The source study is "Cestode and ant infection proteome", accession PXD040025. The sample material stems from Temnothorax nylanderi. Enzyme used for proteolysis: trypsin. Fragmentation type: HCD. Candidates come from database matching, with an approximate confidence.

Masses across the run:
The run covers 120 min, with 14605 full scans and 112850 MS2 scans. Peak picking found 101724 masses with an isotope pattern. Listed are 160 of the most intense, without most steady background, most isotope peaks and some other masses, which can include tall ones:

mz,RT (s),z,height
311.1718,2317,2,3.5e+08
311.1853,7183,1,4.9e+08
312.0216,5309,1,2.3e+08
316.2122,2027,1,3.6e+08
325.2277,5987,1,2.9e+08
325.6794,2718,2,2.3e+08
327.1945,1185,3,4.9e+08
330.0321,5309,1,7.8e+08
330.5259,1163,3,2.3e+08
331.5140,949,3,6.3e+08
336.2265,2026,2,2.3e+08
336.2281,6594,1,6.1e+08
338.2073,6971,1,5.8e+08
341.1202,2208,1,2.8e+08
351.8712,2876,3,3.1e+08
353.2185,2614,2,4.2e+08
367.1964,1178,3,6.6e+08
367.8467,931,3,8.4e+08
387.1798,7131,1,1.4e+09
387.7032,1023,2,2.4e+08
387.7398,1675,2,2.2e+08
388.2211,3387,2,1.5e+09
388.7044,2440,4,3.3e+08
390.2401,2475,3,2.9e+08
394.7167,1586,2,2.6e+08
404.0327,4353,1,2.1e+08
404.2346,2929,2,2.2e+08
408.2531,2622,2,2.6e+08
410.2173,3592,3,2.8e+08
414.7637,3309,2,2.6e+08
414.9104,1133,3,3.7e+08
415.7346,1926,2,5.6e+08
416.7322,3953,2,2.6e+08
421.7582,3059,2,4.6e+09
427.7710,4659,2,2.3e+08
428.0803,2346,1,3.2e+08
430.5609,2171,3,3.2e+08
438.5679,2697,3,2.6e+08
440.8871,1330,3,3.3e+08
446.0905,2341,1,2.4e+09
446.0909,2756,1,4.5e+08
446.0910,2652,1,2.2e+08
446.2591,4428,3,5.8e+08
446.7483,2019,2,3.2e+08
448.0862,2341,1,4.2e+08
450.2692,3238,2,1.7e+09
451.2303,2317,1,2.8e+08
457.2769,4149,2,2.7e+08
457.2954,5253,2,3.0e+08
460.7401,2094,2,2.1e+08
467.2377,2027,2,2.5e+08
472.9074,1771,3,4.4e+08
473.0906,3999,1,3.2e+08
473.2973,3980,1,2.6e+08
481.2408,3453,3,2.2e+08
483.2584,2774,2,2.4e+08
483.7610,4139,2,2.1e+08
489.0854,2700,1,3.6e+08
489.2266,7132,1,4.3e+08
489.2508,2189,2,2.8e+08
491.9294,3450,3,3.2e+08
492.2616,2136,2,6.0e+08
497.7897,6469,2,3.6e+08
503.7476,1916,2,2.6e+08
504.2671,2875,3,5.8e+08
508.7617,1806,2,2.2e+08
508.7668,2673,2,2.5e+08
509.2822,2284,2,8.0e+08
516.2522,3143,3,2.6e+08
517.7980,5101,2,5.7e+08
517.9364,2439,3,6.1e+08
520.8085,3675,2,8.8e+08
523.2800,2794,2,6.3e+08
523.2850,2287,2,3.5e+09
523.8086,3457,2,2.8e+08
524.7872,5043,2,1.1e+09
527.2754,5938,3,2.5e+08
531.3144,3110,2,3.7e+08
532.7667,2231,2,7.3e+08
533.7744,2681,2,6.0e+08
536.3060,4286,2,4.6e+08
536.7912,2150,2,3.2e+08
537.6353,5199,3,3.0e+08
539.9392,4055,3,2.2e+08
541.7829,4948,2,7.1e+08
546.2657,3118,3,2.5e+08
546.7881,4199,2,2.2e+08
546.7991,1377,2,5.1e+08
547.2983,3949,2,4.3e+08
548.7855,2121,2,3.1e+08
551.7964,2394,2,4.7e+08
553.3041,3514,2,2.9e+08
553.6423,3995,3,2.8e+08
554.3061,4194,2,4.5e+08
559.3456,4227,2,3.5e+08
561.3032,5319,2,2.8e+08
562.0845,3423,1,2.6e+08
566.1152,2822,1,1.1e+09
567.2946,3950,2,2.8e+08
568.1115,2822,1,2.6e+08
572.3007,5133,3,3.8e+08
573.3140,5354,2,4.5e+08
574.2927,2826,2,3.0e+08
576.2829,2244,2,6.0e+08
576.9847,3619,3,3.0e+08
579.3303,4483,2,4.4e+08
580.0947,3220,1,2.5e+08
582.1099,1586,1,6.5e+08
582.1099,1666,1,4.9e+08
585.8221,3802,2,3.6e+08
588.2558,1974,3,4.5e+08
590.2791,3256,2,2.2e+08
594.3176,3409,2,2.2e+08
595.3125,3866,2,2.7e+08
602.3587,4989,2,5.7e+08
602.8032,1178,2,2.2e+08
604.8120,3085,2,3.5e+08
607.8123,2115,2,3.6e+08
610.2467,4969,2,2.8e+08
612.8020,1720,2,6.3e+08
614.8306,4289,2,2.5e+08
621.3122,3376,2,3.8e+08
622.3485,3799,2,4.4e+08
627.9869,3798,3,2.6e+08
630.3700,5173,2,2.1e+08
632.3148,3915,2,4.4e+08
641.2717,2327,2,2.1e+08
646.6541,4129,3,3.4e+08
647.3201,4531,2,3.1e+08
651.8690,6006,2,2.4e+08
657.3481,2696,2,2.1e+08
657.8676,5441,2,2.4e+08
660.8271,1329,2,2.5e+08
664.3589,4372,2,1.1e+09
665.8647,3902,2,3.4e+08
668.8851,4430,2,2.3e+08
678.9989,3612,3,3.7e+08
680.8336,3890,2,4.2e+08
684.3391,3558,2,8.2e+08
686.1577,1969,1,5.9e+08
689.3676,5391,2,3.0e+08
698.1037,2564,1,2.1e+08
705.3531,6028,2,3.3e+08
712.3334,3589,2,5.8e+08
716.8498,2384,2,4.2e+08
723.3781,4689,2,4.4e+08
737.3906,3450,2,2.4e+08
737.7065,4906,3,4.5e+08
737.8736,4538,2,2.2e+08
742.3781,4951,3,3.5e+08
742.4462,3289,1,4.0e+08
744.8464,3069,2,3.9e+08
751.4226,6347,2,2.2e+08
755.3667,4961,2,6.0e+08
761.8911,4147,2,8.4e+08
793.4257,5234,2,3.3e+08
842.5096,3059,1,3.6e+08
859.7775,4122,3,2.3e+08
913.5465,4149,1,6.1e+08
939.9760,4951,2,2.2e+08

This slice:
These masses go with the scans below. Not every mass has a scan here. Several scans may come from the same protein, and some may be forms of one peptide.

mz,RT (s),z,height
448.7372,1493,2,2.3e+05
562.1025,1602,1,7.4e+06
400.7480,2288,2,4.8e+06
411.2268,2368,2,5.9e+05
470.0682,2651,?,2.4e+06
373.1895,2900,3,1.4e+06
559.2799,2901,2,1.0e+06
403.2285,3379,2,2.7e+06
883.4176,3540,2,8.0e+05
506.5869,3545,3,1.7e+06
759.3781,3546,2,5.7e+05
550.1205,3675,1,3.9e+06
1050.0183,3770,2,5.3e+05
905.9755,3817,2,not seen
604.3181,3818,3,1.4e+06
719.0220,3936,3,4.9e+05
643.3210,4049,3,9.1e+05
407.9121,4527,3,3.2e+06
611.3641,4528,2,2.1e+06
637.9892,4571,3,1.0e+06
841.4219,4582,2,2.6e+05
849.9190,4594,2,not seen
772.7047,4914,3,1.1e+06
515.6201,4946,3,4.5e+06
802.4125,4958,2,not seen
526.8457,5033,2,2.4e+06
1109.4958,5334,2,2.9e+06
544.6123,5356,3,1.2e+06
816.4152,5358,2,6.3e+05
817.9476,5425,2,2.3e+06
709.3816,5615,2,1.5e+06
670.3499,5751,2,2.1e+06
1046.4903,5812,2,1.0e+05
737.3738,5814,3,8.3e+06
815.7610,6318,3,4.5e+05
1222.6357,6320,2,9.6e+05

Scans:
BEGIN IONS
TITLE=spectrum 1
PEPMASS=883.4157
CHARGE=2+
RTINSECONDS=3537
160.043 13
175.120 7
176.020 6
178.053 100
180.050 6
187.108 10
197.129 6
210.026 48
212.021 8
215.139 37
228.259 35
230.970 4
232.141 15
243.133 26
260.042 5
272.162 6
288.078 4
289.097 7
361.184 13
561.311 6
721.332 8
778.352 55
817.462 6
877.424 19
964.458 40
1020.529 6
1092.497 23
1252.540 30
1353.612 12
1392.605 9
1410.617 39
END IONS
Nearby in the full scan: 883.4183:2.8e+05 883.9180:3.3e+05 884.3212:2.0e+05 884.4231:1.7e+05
Possible identities:
1. EILGTC(cam)QSVGC(cam)TVEGR 0.99
Ions assigned: {"175.120": "y1", "232.141": "y2", "361.184": "y3", "721.332": "y6", "778.352": "y7", "877.424": "y8", "964.458": "y9", "1092.497": "y10", "1252.540": "y11", "1353.612": "y12", "1410.617": "y13", "243.133": "b2", "1392.605": "y13-18", "215.139": "a2", "187.108": "int. SV", "272.162": "int. LGT", "289.097": "int. C(cam)Q"}

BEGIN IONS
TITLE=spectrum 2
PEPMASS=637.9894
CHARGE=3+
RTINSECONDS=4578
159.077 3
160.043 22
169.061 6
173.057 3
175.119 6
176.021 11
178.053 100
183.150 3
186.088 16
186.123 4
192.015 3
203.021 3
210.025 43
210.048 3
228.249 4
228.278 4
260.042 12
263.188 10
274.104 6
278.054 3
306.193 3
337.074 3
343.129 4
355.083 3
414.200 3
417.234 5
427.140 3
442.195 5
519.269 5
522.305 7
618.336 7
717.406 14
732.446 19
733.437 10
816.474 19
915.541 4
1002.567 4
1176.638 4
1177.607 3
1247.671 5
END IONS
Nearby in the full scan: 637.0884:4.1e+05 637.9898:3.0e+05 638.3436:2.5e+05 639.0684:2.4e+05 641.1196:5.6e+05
Possible identities:
1. ANVGDAHAMGQQPISFLR 0.90
Ions assigned: {"175.119": "y1", "522.305": "y4", "732.446": "y6", "1176.638": "y10", "1247.671": "y11", "186.088": "b2", "169.061": "b2-17"}
Another precursor seems to contribute: TGDSVVVVTGWR, charge 2, m/z 638.34; its peaks: b2 159.077, b3 274.104, y4 519.269, y5 618.336, y6 717.406, y7 816.474, y8 915.541

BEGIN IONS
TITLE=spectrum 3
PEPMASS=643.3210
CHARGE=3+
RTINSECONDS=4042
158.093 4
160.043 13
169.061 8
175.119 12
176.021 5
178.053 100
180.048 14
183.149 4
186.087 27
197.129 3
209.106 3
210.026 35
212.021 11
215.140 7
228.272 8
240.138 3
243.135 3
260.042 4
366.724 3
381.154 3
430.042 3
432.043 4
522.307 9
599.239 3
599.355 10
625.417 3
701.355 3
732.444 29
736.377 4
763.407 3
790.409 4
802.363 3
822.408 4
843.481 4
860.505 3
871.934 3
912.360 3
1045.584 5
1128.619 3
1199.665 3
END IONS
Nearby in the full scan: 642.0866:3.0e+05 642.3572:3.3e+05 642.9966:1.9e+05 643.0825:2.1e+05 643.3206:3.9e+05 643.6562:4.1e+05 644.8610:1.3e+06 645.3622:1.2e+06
Relative to scan 2, the neutral mass is about 15.99 Da heavier. Shared peaks include that scan's b2, y1, y4 and y6.
Possible identities:
1. ANVGDAHAM(ox)GQQPISFLR 0.90
Ions assigned: {"175.119": "y1", "522.307": "y4", "732.444": "y6", "366.724": "y6(2+)", "860.505": "y7", "1045.584": "y9", "736.377": "y13(2+)", "822.408": "y15(2+)", "871.934": "y16(2+)", "186.087": "b2", "843.481": "y7-17", "1128.619": "y10-64", "1199.665": "y11-64", "790.409": "y15-64(2+)", "169.061": "b2-17", "158.093": "a2", "381.154": "int. GDAH"}

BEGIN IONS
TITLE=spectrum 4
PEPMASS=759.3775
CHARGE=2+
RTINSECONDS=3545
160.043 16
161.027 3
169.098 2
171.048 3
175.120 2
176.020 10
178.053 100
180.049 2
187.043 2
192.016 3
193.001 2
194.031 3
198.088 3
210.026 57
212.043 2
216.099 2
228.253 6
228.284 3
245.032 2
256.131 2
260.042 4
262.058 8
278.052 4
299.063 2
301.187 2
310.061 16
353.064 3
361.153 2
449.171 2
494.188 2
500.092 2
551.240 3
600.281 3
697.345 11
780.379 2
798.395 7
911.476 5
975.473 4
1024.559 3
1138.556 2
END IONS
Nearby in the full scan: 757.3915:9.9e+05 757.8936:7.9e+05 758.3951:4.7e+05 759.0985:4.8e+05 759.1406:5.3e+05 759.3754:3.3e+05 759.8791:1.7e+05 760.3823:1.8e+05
Possible identities:
1. AGSDYLITPGMGAHK 0.90
Ions assigned: {"600.281": "y6", "697.345": "y7", "798.395": "y8", "911.476": "y9", "1024.559": "y10", "216.099": "b3", "494.188": "b5", "975.473": "b10", "780.379": "y8-18", "198.088": "b3-18"}

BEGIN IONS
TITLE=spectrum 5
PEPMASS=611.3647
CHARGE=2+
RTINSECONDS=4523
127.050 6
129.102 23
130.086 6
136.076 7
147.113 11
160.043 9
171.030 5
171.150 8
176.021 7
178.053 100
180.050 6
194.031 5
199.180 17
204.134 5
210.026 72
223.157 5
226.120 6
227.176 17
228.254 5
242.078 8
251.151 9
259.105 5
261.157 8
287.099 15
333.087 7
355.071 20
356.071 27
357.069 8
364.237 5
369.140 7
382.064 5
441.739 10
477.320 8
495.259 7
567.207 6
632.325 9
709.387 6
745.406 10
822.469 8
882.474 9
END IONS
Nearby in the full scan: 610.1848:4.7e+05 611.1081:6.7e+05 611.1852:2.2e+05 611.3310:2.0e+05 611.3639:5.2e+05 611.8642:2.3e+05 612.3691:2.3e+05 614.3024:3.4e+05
Possible identities:
1. LLLHILEENK 0.99
Ions assigned: {"147.113": "y1", "261.157": "y2", "632.325": "y5", "745.406": "y6", "882.474": "y7", "441.739": "y7(2+)", "227.176": "b2", "477.320": "b4", "129.102": "y1-18", "130.086": "y1-17", "199.180": "a2", "364.237": "int. LLH"}

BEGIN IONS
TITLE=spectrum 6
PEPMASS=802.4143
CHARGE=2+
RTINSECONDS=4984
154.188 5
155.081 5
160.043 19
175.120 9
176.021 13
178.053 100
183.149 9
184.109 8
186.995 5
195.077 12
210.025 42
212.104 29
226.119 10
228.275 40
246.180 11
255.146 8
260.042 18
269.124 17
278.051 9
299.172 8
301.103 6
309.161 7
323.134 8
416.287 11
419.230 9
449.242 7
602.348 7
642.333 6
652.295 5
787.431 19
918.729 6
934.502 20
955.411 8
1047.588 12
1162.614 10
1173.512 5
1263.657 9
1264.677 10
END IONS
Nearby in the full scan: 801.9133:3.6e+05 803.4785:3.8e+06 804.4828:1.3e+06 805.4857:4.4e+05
Possible identities:
1. NPGATDLFGQADAVVK picked at isotope +1 0.99
Ions assigned: {"246.180": "y2", "416.287": "y4", "602.348": "y6", "787.431": "y8", "934.502": "y9", "1047.588": "y10", "1162.614": "y11", "1263.657": "y12", "212.104": "b2", "269.124": "b3", "195.077": "b2-17", "323.134": "b4-17", "652.295": "b7-17", "184.109": "a2", "226.119": "int. PGA"}

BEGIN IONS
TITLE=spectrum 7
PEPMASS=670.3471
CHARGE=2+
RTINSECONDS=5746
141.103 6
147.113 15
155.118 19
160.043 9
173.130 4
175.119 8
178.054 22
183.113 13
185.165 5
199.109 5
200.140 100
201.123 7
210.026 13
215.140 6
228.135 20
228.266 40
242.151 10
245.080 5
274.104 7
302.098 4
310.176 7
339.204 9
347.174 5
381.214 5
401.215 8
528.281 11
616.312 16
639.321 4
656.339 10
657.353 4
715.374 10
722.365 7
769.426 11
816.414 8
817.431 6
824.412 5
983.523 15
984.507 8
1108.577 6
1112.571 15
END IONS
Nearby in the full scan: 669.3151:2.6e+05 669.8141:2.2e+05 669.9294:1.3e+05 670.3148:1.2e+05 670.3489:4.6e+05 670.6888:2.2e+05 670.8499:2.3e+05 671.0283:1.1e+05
Possible identities:
1. NIEDVIQFAYK 0.99
Ions assigned: {"147.113": "y1", "310.176": "y2", "381.214": "y3", "528.281": "y4", "656.339": "y5", "769.426": "y6", "983.523": "y8", "1112.571": "y9", "228.135": "b2", "639.321": "y5-17", "200.140": "a2", "242.151": "int. IQ", "245.080": "int. ED", "347.174": "int. QFA"}

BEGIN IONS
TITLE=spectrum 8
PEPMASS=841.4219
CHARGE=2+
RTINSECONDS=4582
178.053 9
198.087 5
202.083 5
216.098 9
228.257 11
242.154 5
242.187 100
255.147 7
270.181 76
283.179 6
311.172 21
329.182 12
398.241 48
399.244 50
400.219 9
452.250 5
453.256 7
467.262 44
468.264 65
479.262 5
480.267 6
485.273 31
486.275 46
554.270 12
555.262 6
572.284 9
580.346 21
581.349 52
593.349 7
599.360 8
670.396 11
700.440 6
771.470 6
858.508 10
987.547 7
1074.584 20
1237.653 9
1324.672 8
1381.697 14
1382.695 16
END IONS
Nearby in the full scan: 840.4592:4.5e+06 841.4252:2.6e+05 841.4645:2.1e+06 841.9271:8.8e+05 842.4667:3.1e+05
Possible identities:
1. GGSVGSYSESAGIEIIR 0.90
Ions assigned: {"700.440": "y6", "771.470": "y7", "858.508": "y8", "987.547": "y9", "1074.584": "y10", "1237.653": "y11", "1324.672": "y12", "1381.697": "y13", "202.083": "b3", "485.273": "y9-18(2+)", "1382.695": "y13 iso1"}

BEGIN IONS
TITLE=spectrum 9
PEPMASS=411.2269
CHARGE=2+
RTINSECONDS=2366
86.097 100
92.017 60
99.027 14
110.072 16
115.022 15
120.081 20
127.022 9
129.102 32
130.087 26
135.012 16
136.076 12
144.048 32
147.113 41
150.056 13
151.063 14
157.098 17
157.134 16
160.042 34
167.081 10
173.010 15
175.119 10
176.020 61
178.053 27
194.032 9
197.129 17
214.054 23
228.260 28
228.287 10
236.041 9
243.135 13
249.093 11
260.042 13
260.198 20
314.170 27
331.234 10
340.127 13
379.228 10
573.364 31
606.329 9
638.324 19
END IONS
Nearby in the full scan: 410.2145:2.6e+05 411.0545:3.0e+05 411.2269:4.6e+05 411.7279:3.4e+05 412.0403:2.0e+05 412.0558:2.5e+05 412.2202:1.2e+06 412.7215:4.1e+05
Possible identities:
1. TM(ox)LEALK 0.95
Ions assigned: {"147.113": "y1", "260.198": "y2", "331.234": "y3", "573.364": "y5", "249.093": "b2", "129.102": "y1-18", "130.087": "y1-17", "379.228": "parent-64(2+)", "314.170": "int. LEA", "86.097": "immonium L/I"}

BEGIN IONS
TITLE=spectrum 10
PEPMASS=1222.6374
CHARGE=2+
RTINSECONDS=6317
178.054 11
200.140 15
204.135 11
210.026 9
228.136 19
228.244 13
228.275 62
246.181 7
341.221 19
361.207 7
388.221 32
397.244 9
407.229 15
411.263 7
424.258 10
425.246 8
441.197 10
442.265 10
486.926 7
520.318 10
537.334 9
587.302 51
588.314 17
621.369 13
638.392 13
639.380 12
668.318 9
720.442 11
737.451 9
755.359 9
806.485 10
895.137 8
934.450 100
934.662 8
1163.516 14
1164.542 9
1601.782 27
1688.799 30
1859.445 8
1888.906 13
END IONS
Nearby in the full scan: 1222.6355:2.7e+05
Possible identities:
1. QVLTLTVSPDLLNDPSYPEDVK picked at isotope +1 0.99
Ions assigned: {"246.181": "y2", "361.207": "y3", "587.302": "y5", "934.450": "y8", "1163.516": "y10", "1601.782": "y14", "1688.799": "y15", "1888.906": "y17", "228.136": "b2", "341.221": "b3", "442.265": "b4", "424.258": "b4-18", "537.334": "b5-18", "638.392": "b6-18", "737.451": "b7-18", "200.140": "a2", "441.197": "int. PEDV"}

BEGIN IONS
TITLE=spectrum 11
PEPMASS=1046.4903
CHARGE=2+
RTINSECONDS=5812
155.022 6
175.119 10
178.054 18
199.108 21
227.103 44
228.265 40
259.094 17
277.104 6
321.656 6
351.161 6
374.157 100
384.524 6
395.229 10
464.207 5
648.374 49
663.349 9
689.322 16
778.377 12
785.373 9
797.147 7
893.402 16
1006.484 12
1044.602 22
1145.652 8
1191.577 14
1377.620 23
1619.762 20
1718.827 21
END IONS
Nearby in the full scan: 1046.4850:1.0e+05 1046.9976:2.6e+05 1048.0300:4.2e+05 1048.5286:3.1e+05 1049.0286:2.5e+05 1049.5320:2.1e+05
Possible identities:
1. PSHDLIDDINAGELEVPEE 0.99
Ions assigned: {"277.104": "y2", "374.157": "y3", "663.349": "b6", "778.377": "b7", "893.402": "b8", "1006.484": "b9", "1191.577": "b11", "1377.620": "b13", "689.322": "b13(2+)", "1619.762": "b15", "1718.827": "b16", "259.094": "y2-18", "199.108": "int. PE-28", "227.103": "int. PE"}

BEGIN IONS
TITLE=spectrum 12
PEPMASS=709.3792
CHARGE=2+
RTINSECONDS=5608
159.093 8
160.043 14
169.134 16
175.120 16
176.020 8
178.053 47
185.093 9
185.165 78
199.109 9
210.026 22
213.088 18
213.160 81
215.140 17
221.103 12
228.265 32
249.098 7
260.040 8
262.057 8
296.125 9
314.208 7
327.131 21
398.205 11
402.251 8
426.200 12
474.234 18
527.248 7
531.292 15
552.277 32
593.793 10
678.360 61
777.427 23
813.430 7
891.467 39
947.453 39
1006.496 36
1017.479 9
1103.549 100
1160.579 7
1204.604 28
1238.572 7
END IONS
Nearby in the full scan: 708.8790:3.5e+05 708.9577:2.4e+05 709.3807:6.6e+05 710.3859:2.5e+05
Possible identities:
1. VLTPDNVFENLR picked at isotope +1 0.99
Ions assigned: {"175.120": "y1", "402.251": "y3", "531.292": "y4", "678.360": "y5", "777.427": "y6", "891.467": "y7", "1006.496": "y8", "1103.549": "y9", "552.277": "y9(2+)", "1204.604": "y10", "213.160": "b2", "314.208": "b3", "593.793": "y10-18(2+)", "185.165": "a2", "185.093": "int. PD-28", "199.109": "int. TP", "213.088": "int. PD", "215.140": "int. LT", "327.131": "int. PDN", "426.200": "int. PDNV"}

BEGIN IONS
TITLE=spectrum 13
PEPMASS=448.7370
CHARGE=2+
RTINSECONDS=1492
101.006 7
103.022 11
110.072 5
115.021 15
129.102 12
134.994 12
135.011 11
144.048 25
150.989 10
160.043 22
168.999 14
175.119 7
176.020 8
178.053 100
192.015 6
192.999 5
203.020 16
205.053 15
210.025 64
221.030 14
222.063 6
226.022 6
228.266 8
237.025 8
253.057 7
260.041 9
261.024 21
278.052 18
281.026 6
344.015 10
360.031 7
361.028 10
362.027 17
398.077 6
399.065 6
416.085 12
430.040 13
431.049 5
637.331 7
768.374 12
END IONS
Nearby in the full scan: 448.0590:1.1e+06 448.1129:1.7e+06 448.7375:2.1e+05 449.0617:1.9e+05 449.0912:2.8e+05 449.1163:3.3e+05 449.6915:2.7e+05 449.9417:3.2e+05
Possible identities:
1. KMEYAVR 0.90
Ions assigned: {"175.119": "y1", "637.331": "y5", "768.374": "y6"}

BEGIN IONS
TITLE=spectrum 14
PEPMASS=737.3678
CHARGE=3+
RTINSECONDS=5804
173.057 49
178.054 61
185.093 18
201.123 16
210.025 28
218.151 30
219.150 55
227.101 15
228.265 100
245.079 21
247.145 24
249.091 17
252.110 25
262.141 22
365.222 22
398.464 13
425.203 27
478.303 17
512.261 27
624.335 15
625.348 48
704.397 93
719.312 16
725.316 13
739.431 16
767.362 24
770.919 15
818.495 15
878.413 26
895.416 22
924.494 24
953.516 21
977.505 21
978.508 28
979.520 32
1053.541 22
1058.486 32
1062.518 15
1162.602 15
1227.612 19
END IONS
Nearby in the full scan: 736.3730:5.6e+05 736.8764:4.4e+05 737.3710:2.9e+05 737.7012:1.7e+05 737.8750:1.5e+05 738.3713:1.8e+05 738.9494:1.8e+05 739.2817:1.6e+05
Possible identities:
1. NHLFLLADEVYQDNIYDK 0.99
Ions assigned: {"262.141": "y2", "425.203": "y3", "767.362": "y6", "895.416": "y7", "1058.486": "y8", "252.110": "b2", "512.261": "b4", "625.348": "b5", "924.494": "b8", "1053.541": "b9"}

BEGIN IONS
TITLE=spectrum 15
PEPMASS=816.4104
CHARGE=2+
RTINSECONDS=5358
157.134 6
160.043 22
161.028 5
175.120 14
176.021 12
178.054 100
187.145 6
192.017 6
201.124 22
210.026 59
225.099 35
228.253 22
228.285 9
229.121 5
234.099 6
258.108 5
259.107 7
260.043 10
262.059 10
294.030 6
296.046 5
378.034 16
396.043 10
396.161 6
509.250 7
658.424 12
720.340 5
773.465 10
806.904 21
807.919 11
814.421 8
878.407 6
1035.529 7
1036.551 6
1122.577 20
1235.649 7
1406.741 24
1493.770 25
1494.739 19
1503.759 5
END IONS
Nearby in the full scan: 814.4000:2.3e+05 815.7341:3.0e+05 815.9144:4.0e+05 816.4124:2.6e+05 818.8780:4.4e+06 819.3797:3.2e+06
Possible identities:
1. HSGNLSFDDIVSIAR picked at isotope +1 0.90
Ions assigned: {"175.120": "y1", "658.424": "y6", "773.465": "y7", "1035.529": "y9", "1122.577": "y10", "1235.649": "y11", "1406.741": "y13", "1493.770": "y14", "225.099": "b2", "396.161": "b4", "509.250": "b5", "720.340": "b14-17(2+)", "806.904": "parent-18(2+)", "259.107": "int. SGN"}

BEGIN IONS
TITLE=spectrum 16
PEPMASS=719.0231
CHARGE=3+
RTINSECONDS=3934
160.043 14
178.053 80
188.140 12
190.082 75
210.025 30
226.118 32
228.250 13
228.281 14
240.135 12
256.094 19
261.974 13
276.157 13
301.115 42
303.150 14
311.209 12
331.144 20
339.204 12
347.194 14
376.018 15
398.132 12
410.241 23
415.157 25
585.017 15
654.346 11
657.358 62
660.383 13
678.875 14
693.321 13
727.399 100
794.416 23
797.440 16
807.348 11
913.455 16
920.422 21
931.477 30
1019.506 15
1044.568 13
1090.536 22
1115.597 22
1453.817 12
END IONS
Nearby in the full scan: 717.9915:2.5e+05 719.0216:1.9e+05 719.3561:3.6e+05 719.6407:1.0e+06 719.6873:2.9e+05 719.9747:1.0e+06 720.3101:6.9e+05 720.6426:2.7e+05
Possible identities:
1. (cam)-IC(cam)IQEGGHLAVINSNSEEK 0.40
Ions assigned: {"276.157": "y2", "807.348": "y7", "920.422": "y8", "1019.506": "y9", "1090.536": "y10", "331.144": "b2", "303.150": "a2"}

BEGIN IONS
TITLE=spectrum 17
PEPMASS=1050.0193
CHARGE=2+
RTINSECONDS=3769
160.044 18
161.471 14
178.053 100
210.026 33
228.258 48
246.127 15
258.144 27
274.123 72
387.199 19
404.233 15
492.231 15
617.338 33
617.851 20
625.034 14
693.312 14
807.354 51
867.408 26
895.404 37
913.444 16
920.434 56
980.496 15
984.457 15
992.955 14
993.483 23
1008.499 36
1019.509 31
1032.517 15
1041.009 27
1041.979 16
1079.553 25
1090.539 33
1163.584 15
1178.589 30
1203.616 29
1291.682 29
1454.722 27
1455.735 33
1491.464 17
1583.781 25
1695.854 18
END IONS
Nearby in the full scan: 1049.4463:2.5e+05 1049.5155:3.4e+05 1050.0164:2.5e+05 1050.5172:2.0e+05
Possible identities:
1. IC(cam)IQEGGHLAVINSNSEEK picked at isotope +1 0.99
Ions assigned: {"492.231": "y4", "693.312": "y6", "807.354": "y7", "920.434": "y8", "1019.509": "y9", "1090.539": "y10", "1203.616": "y11", "1454.722": "y14", "1583.781": "y15", "992.955": "y18(2+)", "274.123": "b2", "387.199": "b3", "895.404": "b8", "1008.499": "b9", "1178.589": "b11", "1291.682": "b12", "258.144": "y2-18", "984.457": "y18-17(2+)", "246.127": "a2", "980.496": "a9", "1041.009": "parent-17(2+)", "1455.735": "y14 iso1"}

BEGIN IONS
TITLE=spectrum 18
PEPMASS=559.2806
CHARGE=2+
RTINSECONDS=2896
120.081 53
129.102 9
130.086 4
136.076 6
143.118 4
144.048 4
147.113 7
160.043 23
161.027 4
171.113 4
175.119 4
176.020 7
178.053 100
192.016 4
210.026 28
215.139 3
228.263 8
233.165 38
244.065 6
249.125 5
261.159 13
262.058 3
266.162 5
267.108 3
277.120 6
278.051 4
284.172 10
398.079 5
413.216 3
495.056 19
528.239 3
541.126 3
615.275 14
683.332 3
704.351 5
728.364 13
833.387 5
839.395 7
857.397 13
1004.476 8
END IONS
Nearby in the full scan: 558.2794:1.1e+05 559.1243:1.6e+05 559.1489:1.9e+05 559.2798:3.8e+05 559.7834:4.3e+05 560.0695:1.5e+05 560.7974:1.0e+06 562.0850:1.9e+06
Possible identities:
1. LFEISDEHK 0.99
Ions assigned: {"147.113": "y1", "284.172": "y2", "413.216": "y3", "528.239": "y4", "615.275": "y5", "728.364": "y6", "857.397": "y7", "1004.476": "y8", "261.159": "b2", "129.102": "y1-18", "130.086": "y1-17", "266.162": "y2-18", "839.395": "y7-18", "233.165": "a2", "120.081": "immonium F"}

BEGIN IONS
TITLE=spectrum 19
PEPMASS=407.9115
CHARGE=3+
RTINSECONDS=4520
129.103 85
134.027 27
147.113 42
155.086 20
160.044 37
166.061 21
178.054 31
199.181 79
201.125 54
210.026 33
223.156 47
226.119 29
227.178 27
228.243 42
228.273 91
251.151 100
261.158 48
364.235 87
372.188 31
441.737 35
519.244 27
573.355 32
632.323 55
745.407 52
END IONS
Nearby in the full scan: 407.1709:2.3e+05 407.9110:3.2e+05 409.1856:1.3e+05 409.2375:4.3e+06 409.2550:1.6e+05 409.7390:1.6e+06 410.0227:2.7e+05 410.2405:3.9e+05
The same neutral mass as scan 5, in a different charge state and at about the same time. Shared peaks include that scan's b2, y1, y2, y5, y6 and y7(2+).
Possible identities:
1. LLLHILEENK 0.99
Ions assigned: {"147.113": "y1", "261.158": "y2", "519.244": "y4", "632.323": "y5", "745.407": "y6", "441.737": "y7(2+)", "227.178": "b2", "129.103": "y1-18", "372.188": "y3-18", "199.181": "a2", "364.235": "int. LLH"}

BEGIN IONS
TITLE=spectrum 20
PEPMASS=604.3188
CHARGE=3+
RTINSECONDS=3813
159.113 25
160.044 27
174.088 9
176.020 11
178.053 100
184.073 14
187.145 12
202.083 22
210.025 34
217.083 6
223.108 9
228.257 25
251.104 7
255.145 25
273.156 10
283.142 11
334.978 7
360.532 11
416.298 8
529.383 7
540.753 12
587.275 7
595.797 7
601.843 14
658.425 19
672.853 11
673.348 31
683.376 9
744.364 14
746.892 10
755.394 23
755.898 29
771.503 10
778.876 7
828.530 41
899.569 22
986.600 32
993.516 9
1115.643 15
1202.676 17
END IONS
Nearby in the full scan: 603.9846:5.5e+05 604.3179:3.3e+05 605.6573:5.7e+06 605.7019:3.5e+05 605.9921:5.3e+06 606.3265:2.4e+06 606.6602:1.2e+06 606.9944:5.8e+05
Possible identities:
1. GGSVGSYSESAGIEIIRK picked at isotope +1 0.99
Ions assigned: {"416.298": "y3", "529.383": "y4", "658.425": "y5", "771.503": "y6", "828.530": "y7", "899.569": "y8", "986.600": "y9", "1115.643": "y10", "1202.676": "y11", "601.843": "y11(2+)", "683.376": "y12(2+)", "755.394": "y14(2+)", "202.083": "b3", "746.892": "y14-17(2+)", "184.073": "b3-18", "283.142": "b4-18", "174.088": "a3", "755.898": "y14(2+) iso1"}

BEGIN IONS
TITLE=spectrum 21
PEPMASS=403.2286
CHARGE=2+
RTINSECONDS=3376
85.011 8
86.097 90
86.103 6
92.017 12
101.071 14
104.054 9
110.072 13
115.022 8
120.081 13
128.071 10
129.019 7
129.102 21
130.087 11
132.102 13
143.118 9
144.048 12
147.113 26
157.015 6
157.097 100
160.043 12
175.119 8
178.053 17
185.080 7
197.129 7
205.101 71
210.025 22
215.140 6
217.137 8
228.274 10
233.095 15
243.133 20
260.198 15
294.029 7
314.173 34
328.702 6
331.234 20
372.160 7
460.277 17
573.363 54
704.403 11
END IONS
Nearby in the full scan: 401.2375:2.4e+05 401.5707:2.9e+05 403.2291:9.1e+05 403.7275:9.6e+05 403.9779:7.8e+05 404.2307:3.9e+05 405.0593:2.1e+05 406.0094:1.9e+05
Against scan 9, the neutral mass is about 16.00 Da lighter. The peaks in common include scan 9's y1, y2, y3 and y5. Shifted by that mass: that scan's b2 to 233.095.
Possible identities:
1. TMLEALK 0.99
Ions assigned: {"147.113": "y1", "260.198": "y2", "331.234": "y3", "460.277": "y4", "573.363": "y5", "704.403": "y6", "233.095": "b2", "129.102": "y1-18", "130.087": "y1-17", "205.101": "a2", "215.140": "int. LE-28", "243.133": "int. LE", "314.173": "int. LEA", "86.097": "immonium L/I", "104.054": "immonium M"}

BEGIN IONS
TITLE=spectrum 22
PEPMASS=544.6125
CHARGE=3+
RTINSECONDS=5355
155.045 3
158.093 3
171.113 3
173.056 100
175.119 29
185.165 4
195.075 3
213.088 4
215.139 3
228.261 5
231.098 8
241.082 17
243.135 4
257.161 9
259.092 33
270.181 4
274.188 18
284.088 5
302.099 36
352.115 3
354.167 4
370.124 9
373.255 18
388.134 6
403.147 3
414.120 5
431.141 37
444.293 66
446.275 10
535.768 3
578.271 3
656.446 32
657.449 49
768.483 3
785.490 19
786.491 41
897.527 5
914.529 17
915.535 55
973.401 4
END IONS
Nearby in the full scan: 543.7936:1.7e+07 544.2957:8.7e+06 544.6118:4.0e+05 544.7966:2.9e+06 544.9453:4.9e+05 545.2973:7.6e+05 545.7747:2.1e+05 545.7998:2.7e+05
Possible identities:
1. HSGNLSFDDIVSIAR picked at isotope +1 0.30
Ions assigned: {"175.119": "y1", "446.275": "y4", "973.401": "b9", "158.093": "y1-17", "578.271": "b6-18"}

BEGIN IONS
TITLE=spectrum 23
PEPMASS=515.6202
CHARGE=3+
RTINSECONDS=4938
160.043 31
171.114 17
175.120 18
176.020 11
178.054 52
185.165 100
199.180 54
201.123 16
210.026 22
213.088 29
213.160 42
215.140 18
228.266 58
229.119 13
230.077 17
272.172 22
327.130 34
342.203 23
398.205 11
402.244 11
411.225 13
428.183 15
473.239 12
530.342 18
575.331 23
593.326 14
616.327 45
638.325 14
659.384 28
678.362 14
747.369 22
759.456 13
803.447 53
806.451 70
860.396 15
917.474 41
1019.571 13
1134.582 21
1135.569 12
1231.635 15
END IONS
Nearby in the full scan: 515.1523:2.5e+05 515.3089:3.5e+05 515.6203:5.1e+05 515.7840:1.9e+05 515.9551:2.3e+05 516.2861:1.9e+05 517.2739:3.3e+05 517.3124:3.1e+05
Possible identities:
1. VLTPDNVFENLRK 0.99
Ions assigned: {"530.342": "y4", "659.384": "y5", "806.451": "y6", "1019.571": "y8", "1134.582": "y9", "1231.635": "y10", "616.327": "y10(2+)", "213.160": "b2", "185.165": "a2", "327.130": "int. PDN"}

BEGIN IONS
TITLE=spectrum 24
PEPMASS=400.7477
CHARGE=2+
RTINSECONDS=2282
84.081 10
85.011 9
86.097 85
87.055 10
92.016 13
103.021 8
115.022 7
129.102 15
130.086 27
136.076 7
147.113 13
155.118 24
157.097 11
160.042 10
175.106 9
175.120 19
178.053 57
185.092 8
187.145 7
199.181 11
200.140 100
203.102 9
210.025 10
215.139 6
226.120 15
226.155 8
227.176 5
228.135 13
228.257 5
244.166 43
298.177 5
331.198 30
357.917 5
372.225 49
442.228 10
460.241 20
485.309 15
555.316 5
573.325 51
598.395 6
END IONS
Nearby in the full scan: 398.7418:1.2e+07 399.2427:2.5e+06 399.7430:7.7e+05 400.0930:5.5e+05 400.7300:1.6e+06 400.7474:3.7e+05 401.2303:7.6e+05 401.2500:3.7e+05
Possible identities:
1. TTILPQK 0.95
Ions assigned: {"147.113": "y1", "372.225": "y3", "485.309": "y4", "598.395": "y5", "203.102": "b2", "129.102": "y1-18", "130.086": "y1-17", "185.092": "b2-18", "298.177": "b3-18", "175.106": "a2", "84.081": "immonium K-17", "86.097": "immonium L/I"}

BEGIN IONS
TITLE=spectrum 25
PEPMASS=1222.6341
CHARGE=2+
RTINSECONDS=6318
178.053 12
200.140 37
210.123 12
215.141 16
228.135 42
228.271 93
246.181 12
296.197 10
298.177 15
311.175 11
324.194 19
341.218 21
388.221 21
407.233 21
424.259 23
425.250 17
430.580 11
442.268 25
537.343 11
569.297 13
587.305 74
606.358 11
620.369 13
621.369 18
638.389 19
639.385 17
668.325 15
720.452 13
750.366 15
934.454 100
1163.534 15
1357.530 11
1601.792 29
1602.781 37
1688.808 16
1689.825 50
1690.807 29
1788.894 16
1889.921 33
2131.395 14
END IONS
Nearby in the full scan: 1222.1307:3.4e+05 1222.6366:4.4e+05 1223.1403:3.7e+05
Possible identities:
1. QVLTLTVSPDLLNDPSYPEDVK picked at isotope +1 0.90
Ions assigned: {"246.181": "y2", "587.305": "y5", "750.366": "y6", "934.454": "y8", "1163.534": "y10", "1601.792": "y14", "1688.808": "y15", "228.135": "b2", "341.218": "b3", "442.268": "b4", "569.297": "y5-18", "210.123": "b2-18", "324.194": "b3-17", "424.259": "b4-18", "537.343": "b5-18", "638.389": "b6-18", "200.140": "a2", "215.141": "int. LT", "668.325": "int. PDLLND", "1689.825": "y15 iso1"}

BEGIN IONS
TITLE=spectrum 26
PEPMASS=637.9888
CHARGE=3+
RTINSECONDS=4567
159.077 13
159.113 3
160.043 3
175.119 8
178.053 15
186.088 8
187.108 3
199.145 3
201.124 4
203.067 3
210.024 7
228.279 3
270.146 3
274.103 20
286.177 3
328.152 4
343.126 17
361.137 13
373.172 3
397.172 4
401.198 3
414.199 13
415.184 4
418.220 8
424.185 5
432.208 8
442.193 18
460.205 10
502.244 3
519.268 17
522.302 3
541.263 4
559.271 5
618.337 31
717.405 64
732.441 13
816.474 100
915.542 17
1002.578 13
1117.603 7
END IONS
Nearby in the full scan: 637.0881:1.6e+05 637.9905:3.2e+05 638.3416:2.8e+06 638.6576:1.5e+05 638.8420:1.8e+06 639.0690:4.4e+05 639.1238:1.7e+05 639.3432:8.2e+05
The same precursor as scan 2 and at about the same time. The peaks in common include that scan's b2, y1, y4 and y6.
Possible identities:
1. ANVGDAHAMGQQPISFLR 0.60
Ions assigned: {"175.119": "y1", "522.302": "y4", "732.441": "y6", "186.088": "b2"}
Another precursor seems to contribute: TGDSVVVVTGWR, charge 2, m/z 638.34; its peaks: b2 159.077, b3 274.103, b4 361.137, y3 418.220, b5 460.205, y4 519.268, b6 559.271, y5 618.337, y6 717.405, y7 816.474, y8 915.542, y9 1002.578, y10 1117.603

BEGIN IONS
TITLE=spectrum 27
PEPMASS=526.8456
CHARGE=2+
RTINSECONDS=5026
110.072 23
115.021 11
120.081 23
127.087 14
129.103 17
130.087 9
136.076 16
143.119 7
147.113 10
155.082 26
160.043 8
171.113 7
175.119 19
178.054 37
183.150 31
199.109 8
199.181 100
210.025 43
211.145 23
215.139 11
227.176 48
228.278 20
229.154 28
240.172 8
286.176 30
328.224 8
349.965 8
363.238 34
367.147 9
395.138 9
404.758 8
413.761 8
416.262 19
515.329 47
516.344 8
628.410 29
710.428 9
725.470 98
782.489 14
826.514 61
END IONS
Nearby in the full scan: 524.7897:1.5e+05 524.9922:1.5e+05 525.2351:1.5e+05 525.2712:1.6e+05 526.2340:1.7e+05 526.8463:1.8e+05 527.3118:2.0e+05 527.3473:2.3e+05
Possible identities:
1. LITPIVLQR 0.99
Ions assigned: {"175.119": "y1", "416.262": "y3", "515.329": "y4", "628.410": "y5", "725.470": "y6", "363.238": "y6(2+)", "826.514": "y7", "413.761": "y7(2+)", "227.176": "b2", "328.224": "b3", "404.758": "y7-18(2+)", "199.181": "a2", "171.113": "int. TP-28", "183.150": "int. PI-28", "199.109": "int. TP", "211.145": "int. PI", "215.139": "int. IT"}

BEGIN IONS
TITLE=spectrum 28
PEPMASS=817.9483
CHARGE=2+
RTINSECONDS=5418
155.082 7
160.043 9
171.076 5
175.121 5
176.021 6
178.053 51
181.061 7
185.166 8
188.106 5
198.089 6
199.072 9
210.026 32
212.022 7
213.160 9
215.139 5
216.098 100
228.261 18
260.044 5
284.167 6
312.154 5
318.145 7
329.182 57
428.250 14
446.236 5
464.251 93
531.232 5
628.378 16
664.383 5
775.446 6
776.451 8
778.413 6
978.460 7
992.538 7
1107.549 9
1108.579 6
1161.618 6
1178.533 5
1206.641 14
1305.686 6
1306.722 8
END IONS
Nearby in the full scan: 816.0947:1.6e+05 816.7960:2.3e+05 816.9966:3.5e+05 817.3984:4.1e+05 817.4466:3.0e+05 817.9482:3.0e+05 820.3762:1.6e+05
Possible identities:
1. SQLVVDTLNSIPGYK picked at isotope +1 0.99
Ions assigned: {"464.251": "y4", "778.413": "y7", "992.538": "y9", "1107.549": "y10", "1206.641": "y11", "1305.686": "y12", "216.098": "b2", "329.182": "b3", "428.250": "b4", "198.089": "b2-18", "199.072": "b2-17", "312.154": "b3-17", "1306.722": "b13-18", "188.106": "a2", "155.082": "int. PG", "185.166": "int. LV-28", "213.160": "int. LV", "215.139": "int. TL", "318.145": "int. PGY"}

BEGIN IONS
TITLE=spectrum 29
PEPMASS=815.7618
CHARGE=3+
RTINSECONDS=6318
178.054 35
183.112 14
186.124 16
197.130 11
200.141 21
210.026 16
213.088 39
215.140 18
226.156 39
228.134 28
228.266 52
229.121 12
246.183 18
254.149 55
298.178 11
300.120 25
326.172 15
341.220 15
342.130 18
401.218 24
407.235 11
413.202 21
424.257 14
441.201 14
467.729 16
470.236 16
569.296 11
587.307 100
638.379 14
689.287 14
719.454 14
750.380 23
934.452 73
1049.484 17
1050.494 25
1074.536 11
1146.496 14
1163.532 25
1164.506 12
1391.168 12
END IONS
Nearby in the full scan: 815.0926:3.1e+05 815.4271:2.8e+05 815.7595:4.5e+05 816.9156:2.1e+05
Possible identities:
1. QVLTLTVSPDLLNDPSYPEDVK picked at isotope +2 0.90
Ions assigned: {"246.183": "y2", "587.307": "y5", "750.380": "y6", "934.452": "y8", "467.729": "y8(2+)", "1049.484": "y9", "1163.532": "y10", "228.134": "b2", "341.220": "b3", "569.296": "y5-18", "1146.496": "y10-17", "424.257": "b4-18", "638.379": "b6-18", "200.141": "a2", "197.130": "int. LT-18", "213.088": "int. PD", "215.140": "int. LT", "229.121": "int. DL", "300.120": "int. SPD", "326.172": "int. PDL", "342.130": "int. PED", "413.202": "int. SPDL", "441.201": "int. PEDV", "1050.494": "y9 iso1"}

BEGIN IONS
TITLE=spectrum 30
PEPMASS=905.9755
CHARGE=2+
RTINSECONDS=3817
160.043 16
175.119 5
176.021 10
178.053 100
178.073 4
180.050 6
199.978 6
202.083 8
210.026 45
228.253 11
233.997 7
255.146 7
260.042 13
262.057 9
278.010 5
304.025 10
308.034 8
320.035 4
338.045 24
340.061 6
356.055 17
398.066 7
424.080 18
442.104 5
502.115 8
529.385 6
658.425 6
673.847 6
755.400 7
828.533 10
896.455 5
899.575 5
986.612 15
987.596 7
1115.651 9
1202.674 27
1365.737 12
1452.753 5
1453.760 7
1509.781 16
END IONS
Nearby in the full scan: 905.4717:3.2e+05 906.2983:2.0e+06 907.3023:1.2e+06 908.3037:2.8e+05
Possible identities:
1. GGSVGSYSESAGIEIIRK picked at isotope +1 0.99
Ions assigned: {"529.385": "y4", "658.425": "y5", "828.533": "y7", "899.575": "y8", "986.612": "y9", "1115.651": "y10", "1202.674": "y11", "1365.737": "y12", "1452.753": "y13", "1509.781": "y14", "755.400": "y14(2+)", "202.083": "b3", "896.455": "parent-18(2+)", "1453.760": "y13 iso1"}

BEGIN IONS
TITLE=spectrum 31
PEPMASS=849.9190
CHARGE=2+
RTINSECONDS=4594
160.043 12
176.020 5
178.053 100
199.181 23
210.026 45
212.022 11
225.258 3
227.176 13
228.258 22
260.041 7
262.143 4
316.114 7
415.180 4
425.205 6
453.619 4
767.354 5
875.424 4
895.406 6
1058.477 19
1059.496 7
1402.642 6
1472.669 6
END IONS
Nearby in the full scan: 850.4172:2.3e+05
Relative to scan 14, this peptide measures about 511.26 Da lighter. Recurring here: scan 14's y2, y3, y6, y7 and y8.
Possible identities:
1. LLADEVYQDNIYDK 0.90
Ions assigned: {"262.143": "y2", "425.205": "y3", "767.354": "y6", "895.406": "y7", "1058.477": "y8", "1472.669": "y12", "227.176": "b2", "199.181": "a2", "316.114": "int. ADE", "415.180": "int. ADEV"}

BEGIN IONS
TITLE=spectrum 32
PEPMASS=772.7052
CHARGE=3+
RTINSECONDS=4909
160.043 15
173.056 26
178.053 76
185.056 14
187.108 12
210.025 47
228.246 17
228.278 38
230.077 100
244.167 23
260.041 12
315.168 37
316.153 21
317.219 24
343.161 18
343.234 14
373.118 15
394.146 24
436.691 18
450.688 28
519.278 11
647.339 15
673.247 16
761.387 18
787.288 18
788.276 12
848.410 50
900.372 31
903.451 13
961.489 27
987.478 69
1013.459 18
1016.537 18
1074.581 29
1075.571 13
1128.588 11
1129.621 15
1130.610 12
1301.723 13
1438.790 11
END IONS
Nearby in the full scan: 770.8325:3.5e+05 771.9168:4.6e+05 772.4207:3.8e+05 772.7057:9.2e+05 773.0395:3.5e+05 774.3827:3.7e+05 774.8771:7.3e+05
Possible identities:
1. DGGIPC(cam)DYHNIILSNGASDGIK 0.99
Ions assigned: {"317.219": "y3", "519.278": "y5", "647.339": "y7", "761.387": "y8", "848.410": "y9", "961.489": "y10", "1074.581": "y11", "1301.723": "y13", "1438.790": "y14", "987.478": "y18(2+)", "173.056": "b2", "230.077": "b3", "343.161": "b4", "315.168": "y7-18(2+)", "373.118": "int. PC(cam)D", "787.288": "int. PC(cam)DYHN"}

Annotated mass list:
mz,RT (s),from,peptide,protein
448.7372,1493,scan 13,KMEYAVR,alanine transaminase (A0A6J1QML9)
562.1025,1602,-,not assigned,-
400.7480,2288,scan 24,TTILPQK,alanine transaminase (A0A6J1QML9)
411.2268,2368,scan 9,TM(ox)LEALK,alanine transaminase (A0A6J1QML9)
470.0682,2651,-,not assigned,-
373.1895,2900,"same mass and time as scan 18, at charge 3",LFEISDEHK,40S ribosomal protein S6 (A0A6J1PEA1)
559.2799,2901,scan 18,LFEISDEHK,40S ribosomal protein S6 (A0A6J1PEA1)
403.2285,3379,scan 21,TMLEALK,alanine transaminase (A0A6J1QML9)
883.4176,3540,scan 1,EILGTC(cam)QSVGC(cam)TVEGR,Large ribosomal subunit protein uL11 (A0A6J1PN70)
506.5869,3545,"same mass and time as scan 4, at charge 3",AGSDYLITPGMGAHK,Hemolymph lipopolysaccharide-binding protein-like isoform X1 (A0A6J1R7S9)
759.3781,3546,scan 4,AGSDYLITPGMGAHK,Hemolymph lipopolysaccharide-binding protein-like isoform X1 (A0A6J1R7S9)
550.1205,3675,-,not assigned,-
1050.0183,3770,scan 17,IC(cam)IQEGGHLAVINSNSEEK picked at isotope +1,Hemolymph lipopolysaccharide-binding protein-like isoform X1 (A0A6J1R7S9)
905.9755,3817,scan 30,GGSVGSYSESAGIEIIRK picked at isotope +1,alanine transaminase (A0A6J1QML9)
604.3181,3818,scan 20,GGSVGSYSESAGIEIIRK picked at isotope +1,alanine transaminase (A0A6J1QML9)
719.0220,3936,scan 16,(cam)-IC(cam)IQEGGHLAVINSNSEEK (only a guess),"Hemolymph lipopolysaccharide-binding protein-like isoform X1 (A0A6J1R7S9), if the peptide is right"
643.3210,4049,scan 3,ANVGDAHAM(ox)GQQPISFLR,alanine transaminase (A0A6J1QML9)
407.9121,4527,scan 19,LLLHILEENK,Hemolymph lipopolysaccharide-binding protein-like isoform X1 (A0A6J1R7S9)
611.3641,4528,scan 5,LLLHILEENK,Hemolymph lipopolysaccharide-binding protein-like isoform X1 (A0A6J1R7S9)
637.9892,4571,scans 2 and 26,ANVGDAHAMGQQPISFLR,alanine transaminase (A0A6J1QML9)
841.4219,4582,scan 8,GGSVGSYSESAGIEIIR,alanine transaminase (A0A6J1QML9)
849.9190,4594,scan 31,LLADEVYQDNIYDK,alanine transaminase (A0A6J1QML9)
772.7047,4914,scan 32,DGGIPC(cam)DYHNIILSNGASDGIK,alanine transaminase (A0A6J1QML9)
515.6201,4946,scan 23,VLTPDNVFENLRK,alanine transaminase (A0A6J1QML9)
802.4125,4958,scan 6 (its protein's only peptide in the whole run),NPGATDLFGQADAVVK picked at isotope +1,Coatomer subunit alpha (A0A6J1QL02) (rests on one peptide)
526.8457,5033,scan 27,LITPIVLQR,40S ribosomal protein S6 (A0A6J1PEA1)
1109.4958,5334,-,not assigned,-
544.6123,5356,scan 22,HSGNLSFDDIVSIAR picked at isotope +1 (only a guess),"Large ribosomal subunit protein uL11 (A0A6J1PN70), if the peptide is right"
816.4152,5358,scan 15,HSGNLSFDDIVSIAR picked at isotope +1,Large ribosomal subunit protein uL11 (A0A6J1PN70)
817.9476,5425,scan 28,SQLVVDTLNSIPGYK picked at isotope +1,alanine transaminase (A0A6J1QML9)
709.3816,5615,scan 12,VLTPDNVFENLR picked at isotope +1,alanine transaminase (A0A6J1QML9)
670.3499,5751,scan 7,NIEDVIQFAYK,alanine transaminase (A0A6J1QML9)
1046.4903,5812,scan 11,PSHDLIDDINAGELEVPEE,Large ribosomal subunit protein uL11 (A0A6J1PN70)
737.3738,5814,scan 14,NHLFLLADEVYQDNIYDK,alanine transaminase (A0A6J1QML9)
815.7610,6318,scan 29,QVLTLTVSPDLLNDPSYPEDVK picked at isotope +2,alanine transaminase (A0A6J1QML9)
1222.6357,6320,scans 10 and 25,QVLTLTVSPDLLNDPSYPEDVK picked at isotope +1,alanine transaminase (A0A6J1QML9)

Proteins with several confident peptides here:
- Scans 1, 11 and 15: 3 peptides of Large ribosomal subunit protein uL11 (LOC112453944, A0A6J1PN70, Temnothorax curvispinosus). These scans cover residues 100-114 and 131-165 of its 165 residues. Scan 22 may belong here too.
- Scans 2, 3, 7, 8, 9, 10, 12, 13, 14, 20, 21, 23, 24, 25, 28, 29, 30, 31 and 32: 14 peptides of alanine transaminase (LOC112461946, A0A6J1QML9, Temnothorax curvispinosus). These scans cover residues 86-104, 132-171, 183-200, 210-231, 320-348, 455-469, 533-539 and 544-550 of its 561 residues. Scan 26 may belong here too.
- Scans 4, 5, 17 and 19: 3 peptides of Hemolymph lipopolysaccharide-binding protein-like isoform X1 (LOC112466952, A0A6J1R7S9, Temnothorax curvispinosus). These scans cover residues 77-91 and 105-133 of its 209 residues. Scan 16 may belong here too.
- Scans 18 and 27: 2 peptides of 40S ribosomal protein S6 (LOC112452023, A0A6J1PEA1, Temnothorax curvispinosus). These scans cover residues 15-23 and 179-187 of its 254 residues.